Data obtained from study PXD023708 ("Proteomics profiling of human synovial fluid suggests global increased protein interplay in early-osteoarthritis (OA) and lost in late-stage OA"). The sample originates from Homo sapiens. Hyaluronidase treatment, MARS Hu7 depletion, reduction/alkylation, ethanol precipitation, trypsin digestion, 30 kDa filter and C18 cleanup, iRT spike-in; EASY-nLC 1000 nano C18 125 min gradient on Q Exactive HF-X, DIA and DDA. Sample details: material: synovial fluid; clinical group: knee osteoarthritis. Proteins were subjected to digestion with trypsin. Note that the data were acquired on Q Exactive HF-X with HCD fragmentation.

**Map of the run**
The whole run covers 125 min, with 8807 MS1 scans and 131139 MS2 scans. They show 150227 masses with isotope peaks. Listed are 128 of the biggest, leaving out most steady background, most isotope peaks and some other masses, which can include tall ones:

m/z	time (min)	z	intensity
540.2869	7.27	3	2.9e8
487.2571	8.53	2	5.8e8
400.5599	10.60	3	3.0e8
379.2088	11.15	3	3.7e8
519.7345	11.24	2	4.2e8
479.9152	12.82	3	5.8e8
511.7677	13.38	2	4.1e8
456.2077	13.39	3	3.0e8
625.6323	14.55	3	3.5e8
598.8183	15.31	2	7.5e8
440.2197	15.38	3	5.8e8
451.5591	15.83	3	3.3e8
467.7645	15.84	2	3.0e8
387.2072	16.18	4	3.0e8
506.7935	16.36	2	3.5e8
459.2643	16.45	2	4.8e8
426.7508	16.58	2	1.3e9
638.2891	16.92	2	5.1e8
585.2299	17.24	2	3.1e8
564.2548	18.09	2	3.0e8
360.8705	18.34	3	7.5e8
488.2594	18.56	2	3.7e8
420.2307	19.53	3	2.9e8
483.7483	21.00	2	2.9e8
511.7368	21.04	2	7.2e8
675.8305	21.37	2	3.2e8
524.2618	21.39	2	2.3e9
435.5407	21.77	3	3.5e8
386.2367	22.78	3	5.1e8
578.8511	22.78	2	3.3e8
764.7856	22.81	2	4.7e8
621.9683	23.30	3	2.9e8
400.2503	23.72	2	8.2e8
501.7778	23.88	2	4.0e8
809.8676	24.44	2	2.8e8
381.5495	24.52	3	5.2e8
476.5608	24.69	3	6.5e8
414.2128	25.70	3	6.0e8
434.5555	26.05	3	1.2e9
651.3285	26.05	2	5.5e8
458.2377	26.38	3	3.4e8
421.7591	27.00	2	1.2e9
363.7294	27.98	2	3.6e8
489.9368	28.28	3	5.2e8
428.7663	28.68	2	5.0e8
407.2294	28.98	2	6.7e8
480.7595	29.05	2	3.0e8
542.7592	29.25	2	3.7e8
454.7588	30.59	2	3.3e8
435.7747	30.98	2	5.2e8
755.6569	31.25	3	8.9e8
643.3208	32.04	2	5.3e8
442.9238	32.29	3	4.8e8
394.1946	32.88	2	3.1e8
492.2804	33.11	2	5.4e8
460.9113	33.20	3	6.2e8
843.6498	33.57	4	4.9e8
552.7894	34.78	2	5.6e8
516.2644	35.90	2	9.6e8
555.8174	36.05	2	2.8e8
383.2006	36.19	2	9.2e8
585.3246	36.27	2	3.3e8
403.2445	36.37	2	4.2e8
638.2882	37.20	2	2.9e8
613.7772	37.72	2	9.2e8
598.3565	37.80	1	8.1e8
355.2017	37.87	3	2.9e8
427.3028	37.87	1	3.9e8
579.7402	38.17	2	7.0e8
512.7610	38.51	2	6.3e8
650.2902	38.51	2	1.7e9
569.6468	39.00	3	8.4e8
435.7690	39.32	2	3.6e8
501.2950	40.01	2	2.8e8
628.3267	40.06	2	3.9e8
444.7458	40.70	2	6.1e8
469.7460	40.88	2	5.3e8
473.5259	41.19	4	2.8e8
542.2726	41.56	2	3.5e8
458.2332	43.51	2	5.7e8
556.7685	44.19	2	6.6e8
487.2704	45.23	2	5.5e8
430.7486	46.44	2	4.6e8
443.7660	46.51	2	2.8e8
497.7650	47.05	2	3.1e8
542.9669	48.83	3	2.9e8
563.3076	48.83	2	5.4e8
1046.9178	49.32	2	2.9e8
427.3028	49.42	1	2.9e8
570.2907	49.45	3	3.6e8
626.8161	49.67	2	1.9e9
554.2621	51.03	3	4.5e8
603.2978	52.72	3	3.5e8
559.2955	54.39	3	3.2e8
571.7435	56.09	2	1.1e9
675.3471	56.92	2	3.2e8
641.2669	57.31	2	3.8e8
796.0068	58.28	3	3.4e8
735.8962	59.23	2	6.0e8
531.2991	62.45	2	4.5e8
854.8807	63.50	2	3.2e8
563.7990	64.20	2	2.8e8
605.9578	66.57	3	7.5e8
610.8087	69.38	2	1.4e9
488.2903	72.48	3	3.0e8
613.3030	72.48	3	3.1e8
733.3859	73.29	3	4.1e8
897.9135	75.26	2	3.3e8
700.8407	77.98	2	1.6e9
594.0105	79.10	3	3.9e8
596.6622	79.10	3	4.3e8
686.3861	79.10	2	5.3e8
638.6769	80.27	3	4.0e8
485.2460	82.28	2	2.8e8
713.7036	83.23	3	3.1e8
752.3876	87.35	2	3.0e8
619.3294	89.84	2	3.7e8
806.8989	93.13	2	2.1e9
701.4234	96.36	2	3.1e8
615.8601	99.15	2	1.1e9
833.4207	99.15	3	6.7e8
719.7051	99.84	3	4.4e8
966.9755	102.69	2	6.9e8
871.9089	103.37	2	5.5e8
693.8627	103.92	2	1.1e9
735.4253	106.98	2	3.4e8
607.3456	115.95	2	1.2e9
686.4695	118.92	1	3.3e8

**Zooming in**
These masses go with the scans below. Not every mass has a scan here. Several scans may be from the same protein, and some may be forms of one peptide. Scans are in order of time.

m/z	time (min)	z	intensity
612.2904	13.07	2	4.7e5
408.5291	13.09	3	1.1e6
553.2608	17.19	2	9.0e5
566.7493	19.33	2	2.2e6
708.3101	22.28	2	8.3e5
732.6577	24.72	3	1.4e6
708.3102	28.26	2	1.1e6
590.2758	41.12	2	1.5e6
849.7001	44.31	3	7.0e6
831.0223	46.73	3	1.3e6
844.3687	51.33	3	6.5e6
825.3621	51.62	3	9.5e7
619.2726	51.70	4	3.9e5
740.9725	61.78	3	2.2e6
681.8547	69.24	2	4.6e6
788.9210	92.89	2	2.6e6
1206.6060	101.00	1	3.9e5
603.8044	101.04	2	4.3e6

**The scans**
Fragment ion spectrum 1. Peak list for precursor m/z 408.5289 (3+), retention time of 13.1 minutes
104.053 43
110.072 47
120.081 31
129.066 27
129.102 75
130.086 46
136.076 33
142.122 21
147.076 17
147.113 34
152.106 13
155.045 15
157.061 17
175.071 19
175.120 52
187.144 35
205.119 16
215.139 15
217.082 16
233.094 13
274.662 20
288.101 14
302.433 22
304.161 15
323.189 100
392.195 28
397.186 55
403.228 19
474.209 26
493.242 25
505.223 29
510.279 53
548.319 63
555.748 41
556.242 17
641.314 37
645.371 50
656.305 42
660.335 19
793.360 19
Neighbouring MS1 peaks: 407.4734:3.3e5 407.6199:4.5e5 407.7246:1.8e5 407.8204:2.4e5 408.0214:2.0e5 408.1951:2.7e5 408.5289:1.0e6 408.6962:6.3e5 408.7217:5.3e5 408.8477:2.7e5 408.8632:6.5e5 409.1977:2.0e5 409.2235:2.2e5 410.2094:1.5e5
Call: LTTDHYTGGMK (confident)
Ion assignments: 129.102: y1-18, 397.186: y7^2, 110.072: imm H, 130.086: y1-17, 104.053: imm M, 656.305: y6, 555.748: y10^2, 187.144: a2, 147.113: y1, 136.076: imm Y, 505.223: y9^2, 392.195: y4, 493.242: y5, 793.360: y7, 215.139: b2

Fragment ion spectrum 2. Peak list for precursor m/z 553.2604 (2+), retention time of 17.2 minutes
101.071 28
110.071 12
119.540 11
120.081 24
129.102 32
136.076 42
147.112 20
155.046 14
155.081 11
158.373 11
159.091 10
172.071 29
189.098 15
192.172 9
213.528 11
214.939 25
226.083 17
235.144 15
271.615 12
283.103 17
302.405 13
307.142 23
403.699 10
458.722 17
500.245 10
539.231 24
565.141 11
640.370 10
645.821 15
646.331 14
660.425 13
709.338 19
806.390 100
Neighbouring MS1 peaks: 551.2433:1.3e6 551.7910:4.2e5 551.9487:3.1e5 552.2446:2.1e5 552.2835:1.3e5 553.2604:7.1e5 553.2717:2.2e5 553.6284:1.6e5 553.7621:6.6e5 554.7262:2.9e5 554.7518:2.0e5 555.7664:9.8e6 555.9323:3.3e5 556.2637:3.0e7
Call: GNQPGLTMC(cam)K (confident)
Ion assignments: 806.390: y7, 129.102: y1-18, 172.071: b2, 101.071: imm Q, 539.231: y4, 307.142: y2, 147.112: y1, 709.338: y6, 458.722: y8-18^2, 283.103: b3-17, 155.046: b2-17, 155.081: internal-PG, 403.699: y7^2

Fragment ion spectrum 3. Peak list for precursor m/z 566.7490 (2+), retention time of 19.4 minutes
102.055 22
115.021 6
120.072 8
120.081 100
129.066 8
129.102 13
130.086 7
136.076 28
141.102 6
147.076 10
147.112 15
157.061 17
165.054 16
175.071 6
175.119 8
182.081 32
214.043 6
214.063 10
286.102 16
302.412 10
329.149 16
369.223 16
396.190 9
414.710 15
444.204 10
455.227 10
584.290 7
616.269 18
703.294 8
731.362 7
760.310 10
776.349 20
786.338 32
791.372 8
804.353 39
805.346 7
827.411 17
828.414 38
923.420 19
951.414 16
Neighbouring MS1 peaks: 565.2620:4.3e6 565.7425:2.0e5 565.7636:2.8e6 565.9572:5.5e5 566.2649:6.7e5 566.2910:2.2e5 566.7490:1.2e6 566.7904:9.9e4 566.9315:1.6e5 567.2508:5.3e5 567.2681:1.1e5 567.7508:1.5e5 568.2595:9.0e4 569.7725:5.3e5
Call: RQSEDSTFY (confident)
Ion assignments: 120.081: imm F, 804.353: b7, 182.081: y1, 786.338: b7-18, 136.076: imm Y, 102.055: imm E, 776.349: a7, 923.420: a8, 616.269: b5, 951.414: b8, 329.149: y2, 703.294: b6

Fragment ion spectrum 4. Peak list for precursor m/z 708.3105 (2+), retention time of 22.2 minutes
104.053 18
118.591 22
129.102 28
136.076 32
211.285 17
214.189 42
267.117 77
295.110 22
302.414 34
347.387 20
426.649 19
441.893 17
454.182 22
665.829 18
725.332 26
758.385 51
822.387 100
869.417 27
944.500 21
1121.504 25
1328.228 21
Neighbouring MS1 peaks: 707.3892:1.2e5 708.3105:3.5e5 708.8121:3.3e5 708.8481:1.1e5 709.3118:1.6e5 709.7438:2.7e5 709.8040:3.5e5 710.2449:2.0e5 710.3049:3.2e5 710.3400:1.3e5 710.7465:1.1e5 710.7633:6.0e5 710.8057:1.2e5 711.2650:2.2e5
Call: MYGNQPGLTM(ox)C(cam)K (fairly confident)
Ion assignments: 822.387: y7, 267.117: a2, 758.385: y7-64, 136.076: imm Y, 129.102: y1-18, 725.332: y6, 1121.504: y10, 295.110: b2, 454.182: y3, 104.053: imm M

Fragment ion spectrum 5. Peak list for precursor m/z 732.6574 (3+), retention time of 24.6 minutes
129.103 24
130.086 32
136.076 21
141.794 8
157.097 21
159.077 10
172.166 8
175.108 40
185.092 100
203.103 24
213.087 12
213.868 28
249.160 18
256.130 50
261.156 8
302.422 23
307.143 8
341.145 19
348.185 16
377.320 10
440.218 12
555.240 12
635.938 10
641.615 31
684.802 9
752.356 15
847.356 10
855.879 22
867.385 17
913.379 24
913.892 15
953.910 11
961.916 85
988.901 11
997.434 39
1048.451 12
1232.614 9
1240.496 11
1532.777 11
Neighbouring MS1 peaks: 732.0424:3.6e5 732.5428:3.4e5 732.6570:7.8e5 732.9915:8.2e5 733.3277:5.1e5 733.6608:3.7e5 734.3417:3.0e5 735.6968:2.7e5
Call: TTAPDQVDKEDEDFQESNK (confident)
Ion assignments: 185.092: b2-18, 961.916: y16^2, 256.130: b3-18, 175.108: a2, 997.434: y17^2, 130.086: y1-17, 641.615: y16^3, 129.103: y1-18, 203.103: b2, 855.879: y14^2, 341.145: internal-PDQ, 867.385: y7, 348.185: y3, 752.356: y6, 213.087: internal-PD, 555.240: internal-PDQVD, 1240.496: y10, 847.356: y14-17^2, 684.802: y11^2, 261.156: y2

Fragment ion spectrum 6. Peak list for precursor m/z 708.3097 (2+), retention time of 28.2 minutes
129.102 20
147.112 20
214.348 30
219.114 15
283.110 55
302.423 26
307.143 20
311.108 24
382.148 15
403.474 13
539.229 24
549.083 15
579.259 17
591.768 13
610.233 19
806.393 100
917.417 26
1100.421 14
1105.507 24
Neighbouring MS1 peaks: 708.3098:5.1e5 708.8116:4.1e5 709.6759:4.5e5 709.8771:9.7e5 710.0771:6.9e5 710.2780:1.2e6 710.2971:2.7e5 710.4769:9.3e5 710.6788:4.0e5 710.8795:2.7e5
Relative to scan 2, the neutral mass is about 310.10 Da heavier. Shared peaks include that scan's y1, y2, y4 and y7.
Call: M(ox)YGNQPGLTMC(cam)K (fairly confident)
Ion assignments: 806.393: y7, 283.110: a2, 917.417: y8-17, 311.108: b2, 1105.507: y10, 539.229: y4, 147.112: y1, 129.102: y1-18, 307.143: y2, 610.233: b5

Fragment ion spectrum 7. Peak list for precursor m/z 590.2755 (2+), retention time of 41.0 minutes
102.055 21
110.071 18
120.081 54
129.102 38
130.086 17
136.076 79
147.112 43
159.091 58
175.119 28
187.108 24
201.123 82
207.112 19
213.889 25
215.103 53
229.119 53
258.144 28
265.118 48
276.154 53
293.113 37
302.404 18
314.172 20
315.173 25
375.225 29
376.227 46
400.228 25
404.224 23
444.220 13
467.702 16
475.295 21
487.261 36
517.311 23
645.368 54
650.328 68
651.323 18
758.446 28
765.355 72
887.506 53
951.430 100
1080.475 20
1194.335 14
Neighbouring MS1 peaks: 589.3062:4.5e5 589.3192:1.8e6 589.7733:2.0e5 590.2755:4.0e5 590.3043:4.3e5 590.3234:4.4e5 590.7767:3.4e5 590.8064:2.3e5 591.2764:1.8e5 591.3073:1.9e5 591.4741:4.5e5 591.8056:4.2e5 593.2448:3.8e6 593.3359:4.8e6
Call: VEWDYSPQR (confident)
Ion assignments: 951.430: y7, 201.123: a2, 136.076: imm Y, 765.355: y6, 650.328: y5, 159.091: imm W, 229.119: b2, 487.261: y4, 175.119: y1, 400.228: y3, 102.055: imm E, 1080.475: y8, 467.702: y7-17^2

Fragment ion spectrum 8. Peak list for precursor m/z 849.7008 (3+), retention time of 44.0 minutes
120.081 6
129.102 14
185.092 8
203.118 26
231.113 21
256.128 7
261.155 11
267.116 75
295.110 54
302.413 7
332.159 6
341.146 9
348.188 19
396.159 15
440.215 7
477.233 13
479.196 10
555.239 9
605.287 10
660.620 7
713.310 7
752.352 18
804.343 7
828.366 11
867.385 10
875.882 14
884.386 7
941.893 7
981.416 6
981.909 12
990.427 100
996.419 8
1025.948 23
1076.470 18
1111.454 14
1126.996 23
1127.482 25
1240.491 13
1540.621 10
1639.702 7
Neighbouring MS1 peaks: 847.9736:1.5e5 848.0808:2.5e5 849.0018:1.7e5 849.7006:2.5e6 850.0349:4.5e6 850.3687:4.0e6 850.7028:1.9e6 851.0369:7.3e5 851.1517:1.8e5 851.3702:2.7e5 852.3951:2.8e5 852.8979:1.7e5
Relative to scan 5, this peptide measures about 351.13 Da heavier. Recurring here: scan 5's y2, y3, y6, y7 and y10.
Call: M(ox)FTTAPDQVDK(cam)EDEDFQESNK (fairly confident)
Ion assignments: 990.427: y16^2, 267.116: a2, 295.110: b2, 1025.948: y17^2, 1126.996: y19^2, 231.113: b2-64, 348.188: y3, 752.352: y6, 1076.470: y18^2, 396.159: b3, 875.882: y14-17^2, 1111.454: y9, 129.102: y1-18, 477.233: y4, 1240.491: y10, 981.909: y16-17^2, 828.366: prec-64^3, 261.155: y2, 479.196: b4-18, 1540.621: y12, 867.385: y7, 605.287: y5, 341.146: internal-PDQ, 555.239: internal-PDQVD, 996.419: y8, 713.310: y11^2, 884.386: y14^2, 941.893: y15^2, 440.215: internal-PDQV, 1639.702: y13, 332.159: b3-64, 981.416: y16-18^2, 120.081: imm F

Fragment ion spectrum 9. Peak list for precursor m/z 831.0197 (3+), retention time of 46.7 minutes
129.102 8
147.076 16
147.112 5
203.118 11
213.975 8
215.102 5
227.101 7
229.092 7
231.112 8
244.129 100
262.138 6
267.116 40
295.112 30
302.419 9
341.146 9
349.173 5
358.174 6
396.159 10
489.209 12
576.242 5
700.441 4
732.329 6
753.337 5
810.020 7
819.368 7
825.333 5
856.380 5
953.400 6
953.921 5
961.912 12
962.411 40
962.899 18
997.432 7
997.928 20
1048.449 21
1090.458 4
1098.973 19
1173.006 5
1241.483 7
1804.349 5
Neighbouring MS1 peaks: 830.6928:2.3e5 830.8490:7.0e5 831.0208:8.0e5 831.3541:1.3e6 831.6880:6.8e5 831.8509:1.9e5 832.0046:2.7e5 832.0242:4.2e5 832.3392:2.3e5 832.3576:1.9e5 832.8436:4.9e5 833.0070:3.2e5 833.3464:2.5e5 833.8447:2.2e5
Relative to scan 8, the neutral mass is about 56.04 Da lighter. The peaks in common include scan 8's b2 and b3. Shifted by that mass, divided by the ion's charge: scan 8's y14^2 to 856.380, y16^2 to 962.411, y17^2 to 997.928, y18^2 to 1048.449, y19^2 to 1098.973.
Call: M(ox)FTTAPDQVDKEDEDFQESN(deam)K (confident)
Ion assignments: 244.129: y2-18, 267.116: a2, 962.411: y16^2, 295.112: b2, 1048.449: y18^2, 997.928: y17^2, 1098.973: y19^2, 396.159: b3, 341.146: internal-PDQ, 129.102: y1-18, 231.112: b2-64, 1241.483: y10, 953.400: y16-18^2, 262.138: y2, 753.337: y6, 147.112: y1, 215.102: internal-VD, 349.173: y3, 856.380: y14^2, 1090.458: y19-17^2

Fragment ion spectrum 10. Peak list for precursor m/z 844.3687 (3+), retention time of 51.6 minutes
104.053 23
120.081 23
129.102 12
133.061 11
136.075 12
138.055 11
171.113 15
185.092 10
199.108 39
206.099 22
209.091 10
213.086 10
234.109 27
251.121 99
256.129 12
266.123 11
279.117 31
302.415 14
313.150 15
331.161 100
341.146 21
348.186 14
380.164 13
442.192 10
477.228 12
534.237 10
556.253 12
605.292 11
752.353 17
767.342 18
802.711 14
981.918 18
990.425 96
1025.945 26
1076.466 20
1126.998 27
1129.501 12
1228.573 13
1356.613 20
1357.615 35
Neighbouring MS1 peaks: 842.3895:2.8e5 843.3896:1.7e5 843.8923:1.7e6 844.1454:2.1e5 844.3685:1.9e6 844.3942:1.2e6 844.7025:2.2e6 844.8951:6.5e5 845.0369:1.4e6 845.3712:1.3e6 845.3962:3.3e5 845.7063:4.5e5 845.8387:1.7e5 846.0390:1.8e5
Call: MFTTAPDQVDK(cam)EDEDFQESNK (doubtful)
Ion assignments: 331.161: y3-17, 251.121: a2, 990.425: y16^2, 279.117: b2, 1126.998: y19^2, 1025.945: y17^2, 104.053: imm M, 120.081: imm F, 341.146: internal-PDQ, 1076.466: y18^2, 981.918: y16-17^2, 752.353: y6, 348.186: y3, 380.164: b3, 129.102: y1-18, 477.228: y4, 605.292: y5, 185.092: internal-PD-28, 534.237: b5-18, 213.086: internal-PD

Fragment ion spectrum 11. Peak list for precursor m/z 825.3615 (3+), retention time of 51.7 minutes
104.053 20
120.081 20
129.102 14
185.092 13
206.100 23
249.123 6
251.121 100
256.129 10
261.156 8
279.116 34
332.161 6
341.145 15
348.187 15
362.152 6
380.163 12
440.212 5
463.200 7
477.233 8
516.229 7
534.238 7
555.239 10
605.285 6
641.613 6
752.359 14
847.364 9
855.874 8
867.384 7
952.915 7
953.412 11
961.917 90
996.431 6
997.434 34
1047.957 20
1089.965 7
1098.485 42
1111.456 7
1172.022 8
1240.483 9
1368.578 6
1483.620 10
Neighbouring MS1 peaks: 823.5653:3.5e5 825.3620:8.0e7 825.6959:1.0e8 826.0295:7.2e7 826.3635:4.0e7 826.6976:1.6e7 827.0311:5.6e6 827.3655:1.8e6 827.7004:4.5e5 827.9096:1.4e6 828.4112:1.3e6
Relative to scan 8, this peptide measures about 73.02 Da lighter. The peaks in common include that scan's y3, y4, y5, y6, y7, y8, y9 and y10.
Call: MFTTAPDQVDKEDEDFQESNK (confident)
Ion assignments: 251.121: a2, 961.917: y16^2, 1098.485: y19^2, 279.116: b2, 997.434: y17^2, 1047.957: y18^2, 104.053: imm M, 120.081: imm F, 348.187: y3, 341.145: internal-PDQ, 752.359: y6, 129.102: y1-18, 380.163: b3, 953.412: y16-17^2, 555.239: internal-PDQVD, 1483.620: y12, 847.364: y14-17^2, 1240.483: y10, 261.156: y2, 855.874: y14^2, 1172.022: y20^2, 477.233: y4, 1111.456: y9, 1089.965: y19-17^2, 867.384: y7, 952.915: y16-18^2, 534.238: b5-18, 463.200: b4-18, 1368.578: y11, 996.431: y8, 362.152: b3-18, 249.123: internal-FT, 605.285: y5, 440.212: internal-PDQV

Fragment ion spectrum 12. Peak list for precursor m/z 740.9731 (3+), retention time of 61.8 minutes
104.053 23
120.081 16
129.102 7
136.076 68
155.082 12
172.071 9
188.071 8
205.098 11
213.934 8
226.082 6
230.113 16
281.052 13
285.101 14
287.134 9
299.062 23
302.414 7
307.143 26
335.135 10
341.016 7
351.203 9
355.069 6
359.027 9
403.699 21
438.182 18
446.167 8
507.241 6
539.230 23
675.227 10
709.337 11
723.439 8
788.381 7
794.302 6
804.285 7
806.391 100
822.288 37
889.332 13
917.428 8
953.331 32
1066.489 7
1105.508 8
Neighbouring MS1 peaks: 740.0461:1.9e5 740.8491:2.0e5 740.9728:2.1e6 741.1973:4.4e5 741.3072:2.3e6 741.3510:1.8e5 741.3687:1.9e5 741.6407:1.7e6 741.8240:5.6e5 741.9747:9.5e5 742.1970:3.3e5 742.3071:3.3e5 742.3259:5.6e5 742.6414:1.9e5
Against scan 6, this peptide measures about 805.29 Da heavier. Recurring here: scan 6's y2, y4, y7 and y10.
Call: M(ox)HSMN(deam)GFMYGNQPGLTMC(cam)K (fairly confident)
Ion assignments: 806.391: y7, 136.076: imm Y, 822.288: b7, 953.331: b8, 307.143: y2, 104.053: imm M, 539.230: y4, 403.699: y7^2, 438.182: y3, 120.081: imm F, 285.101: b2, 889.332: b8-64, 155.082: internal-PG, 205.098: internal-GF, 709.337: y6, 675.227: b6, 335.135: internal-YGN, 172.071: internal-GN, 1105.508: y10, 917.428: y8-17, 788.381: y7-18, 804.285: b7-18, 129.102: y1-18

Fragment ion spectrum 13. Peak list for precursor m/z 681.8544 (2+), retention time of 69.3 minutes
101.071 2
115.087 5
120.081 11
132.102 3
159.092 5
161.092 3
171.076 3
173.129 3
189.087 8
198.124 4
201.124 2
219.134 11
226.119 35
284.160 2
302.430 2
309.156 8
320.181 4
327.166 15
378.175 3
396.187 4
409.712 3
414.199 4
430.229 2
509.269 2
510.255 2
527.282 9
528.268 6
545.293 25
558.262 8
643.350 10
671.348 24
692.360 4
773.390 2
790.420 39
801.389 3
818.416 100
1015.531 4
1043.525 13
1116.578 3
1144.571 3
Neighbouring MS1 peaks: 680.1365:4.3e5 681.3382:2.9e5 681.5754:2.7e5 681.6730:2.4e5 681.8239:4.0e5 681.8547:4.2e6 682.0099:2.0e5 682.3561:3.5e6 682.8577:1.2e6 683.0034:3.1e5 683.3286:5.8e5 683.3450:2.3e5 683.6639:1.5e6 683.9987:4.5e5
Call: RDTANLFPQTSL (confident)
Ion assignments: 818.416: b7, 790.420: a7, 226.119: internal-PQ, 545.293: y5, 671.348: b6, 327.166: internal-PQT, 1043.525: b9, 120.081: imm F, 219.134: y2, 643.350: a6, 527.282: y5-18, 309.156: internal-PQT-18, 558.262: b5, 189.087: internal-TS, 528.268: y5-17, 414.199: internal-PQTS, 198.124: internal-PQ-28, 320.181: y3, 692.360: y6, 1015.531: a9, 132.102: y1, 1144.571: b10, 171.076: internal-TS-18, 801.389: b7-17, 161.092: internal-TS-28, 1116.578: a10, 409.712: b7^2, 430.229: y4-18, 101.071: imm Q, 201.124: y2-18

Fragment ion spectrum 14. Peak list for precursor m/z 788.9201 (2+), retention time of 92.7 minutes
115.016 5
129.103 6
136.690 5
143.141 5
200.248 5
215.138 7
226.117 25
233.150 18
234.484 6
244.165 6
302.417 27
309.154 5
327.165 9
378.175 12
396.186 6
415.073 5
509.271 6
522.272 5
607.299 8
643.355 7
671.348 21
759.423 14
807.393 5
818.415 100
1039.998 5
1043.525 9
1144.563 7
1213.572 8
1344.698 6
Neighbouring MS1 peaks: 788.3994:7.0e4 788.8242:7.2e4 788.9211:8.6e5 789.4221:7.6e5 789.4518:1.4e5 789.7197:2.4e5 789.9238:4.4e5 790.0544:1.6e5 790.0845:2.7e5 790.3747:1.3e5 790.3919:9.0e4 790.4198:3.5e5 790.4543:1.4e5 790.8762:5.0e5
Relative to scan 13, this peptide measures about 214.13 Da heavier. The peaks in common include scan 13's b6, b7, b9 and b10. Moved by the same mass: scan 13's y5 to 759.423 (y7 here).
Call: RDTANLFPQTSLTL (fairly confident)
Ion assignments: 818.415: b7, 226.117: internal-PQ, 671.348: b6, 233.150: y2, 759.423: y7, 327.165: internal-PQT, 1043.525: b9, 607.299: b11-18^2, 215.138: y2-18, 643.355: a6, 1144.563: b10, 1344.698: b12, 309.154: internal-PQT-18, 522.272: b9^2

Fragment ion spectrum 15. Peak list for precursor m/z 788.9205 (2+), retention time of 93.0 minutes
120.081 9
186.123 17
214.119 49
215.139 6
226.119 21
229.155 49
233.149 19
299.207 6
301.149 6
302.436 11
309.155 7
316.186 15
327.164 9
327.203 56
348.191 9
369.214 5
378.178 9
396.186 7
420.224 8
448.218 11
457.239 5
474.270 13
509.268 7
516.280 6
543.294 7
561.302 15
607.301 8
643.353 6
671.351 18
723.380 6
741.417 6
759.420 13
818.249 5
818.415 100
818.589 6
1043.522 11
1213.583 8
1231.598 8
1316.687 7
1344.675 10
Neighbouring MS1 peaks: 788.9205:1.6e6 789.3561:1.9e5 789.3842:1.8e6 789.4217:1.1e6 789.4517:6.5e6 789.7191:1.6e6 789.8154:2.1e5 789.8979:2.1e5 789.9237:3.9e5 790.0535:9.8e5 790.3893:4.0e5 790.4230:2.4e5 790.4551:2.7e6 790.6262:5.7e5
The same precursor as scan 14 and at about the same time. Recurring here: that scan's b6, b7, b9, b12, y2 and y7.
Call: RDTANLFPQTSLTL (fairly confident)
Ion assignments: 818.415: b7, 233.149: y2, 671.351: b6, 759.420: y7, 1043.522: b9, 1344.675: b12, 327.164: internal-PQT, 120.081: imm F, 607.301: b11-18^2, 1213.583: b11-18, 1231.598: b11, 309.155: internal-PQT-18, 1316.687: a12, 723.380: b13^2, 643.353: a6, 215.139: y2-18, 741.417: y7-18

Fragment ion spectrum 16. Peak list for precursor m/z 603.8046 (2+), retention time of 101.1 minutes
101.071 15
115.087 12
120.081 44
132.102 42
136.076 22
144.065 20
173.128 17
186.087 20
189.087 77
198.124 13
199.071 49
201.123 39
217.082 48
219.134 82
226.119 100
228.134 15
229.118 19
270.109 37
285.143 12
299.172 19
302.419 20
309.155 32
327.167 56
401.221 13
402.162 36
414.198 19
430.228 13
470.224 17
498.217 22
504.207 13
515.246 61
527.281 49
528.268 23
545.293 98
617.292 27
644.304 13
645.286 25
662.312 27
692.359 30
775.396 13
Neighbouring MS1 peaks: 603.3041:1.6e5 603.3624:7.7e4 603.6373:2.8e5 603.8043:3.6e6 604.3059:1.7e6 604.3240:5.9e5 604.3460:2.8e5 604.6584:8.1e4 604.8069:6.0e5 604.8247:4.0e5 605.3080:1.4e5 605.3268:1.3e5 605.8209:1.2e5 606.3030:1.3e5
Against scan 13, the neutral mass is about 156.10 Da lighter. The peaks in common include that scan's y1, y2, y5 and y6. Shifted by that mass: scan 13's b5 to 402.162 (b4 here), b6 to 515.246 (b5 here), b7 to 662.312 (b6 here).
Call: DTANLFPQTSL (confident)
Ion assignments: 226.119: internal-PQ, 545.293: y5, 219.134: y2, 189.087: a2, 515.246: b5, 327.167: internal-PQT, 527.281: y5-18, 199.071: b2-18, 217.082: b2, 120.081: imm F, 132.102: y1, 201.123: y2-18, 270.109: b3-18, 402.162: b4, 309.155: internal-PQT-18, 692.359: y6, 662.312: b6, 645.286: b6-17, 528.268: y5-17, 498.217: b5-17, 186.087: internal-AN, 414.198: internal-PQTS, 299.172: internal-ANL, 101.071: imm Q, 228.134: internal-NL, 644.304: b6-18, 198.124: internal-PQ-28, 430.228: y4-18

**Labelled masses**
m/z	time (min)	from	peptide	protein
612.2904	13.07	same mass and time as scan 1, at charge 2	LTTDHYTGGMK	CP
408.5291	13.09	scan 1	LTTDHYTGGMK	CP
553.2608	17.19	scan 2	GNQPGLTMC(cam)K	CP
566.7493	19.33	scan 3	RQSEDSTFY	CP
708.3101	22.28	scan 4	MYGNQPGLTM(ox)C(cam)K	CP
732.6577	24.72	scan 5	TTAPDQVDKEDEDFQESNK	CP
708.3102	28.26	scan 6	M(ox)YGNQPGLTMC(cam)K	CP
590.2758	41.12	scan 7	VEWDYSPQR	CP
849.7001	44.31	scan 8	M(ox)FTTAPDQVDK(cam)EDEDFQESNK	CP
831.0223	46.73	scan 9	M(ox)FTTAPDQVDKEDEDFQESN(deam)K	CP
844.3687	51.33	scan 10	MFTTAPDQVDK(cam)EDEDFQESNK (only a guess)	CP, if the peptide is right
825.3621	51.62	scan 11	MFTTAPDQVDKEDEDFQESNK	CP
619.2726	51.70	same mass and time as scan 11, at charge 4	MFTTAPDQVDKEDEDFQESNK	CP
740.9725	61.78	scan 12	M(ox)HSMN(deam)GFMYGNQPGLTMC(cam)K	CP
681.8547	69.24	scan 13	RDTANLFPQTSL	CP
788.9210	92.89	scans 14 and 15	RDTANLFPQTSLTL	CP
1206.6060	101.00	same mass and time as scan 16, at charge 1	DTANLFPQTSL	CP
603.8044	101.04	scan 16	DTANLFPQTSL	CP

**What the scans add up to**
- Scans 1, 2, 3, 4, 5, 6, 7, 8, 9, 11, 12, 13, 14, 15 and 16: 11 peptides of Ceruloplasmin (CP, P00450). These scans cover residues 599-638, 672-685, 700-710, 720-728 and 741-749 of its 1065 residues. Scan 10 may belong here too.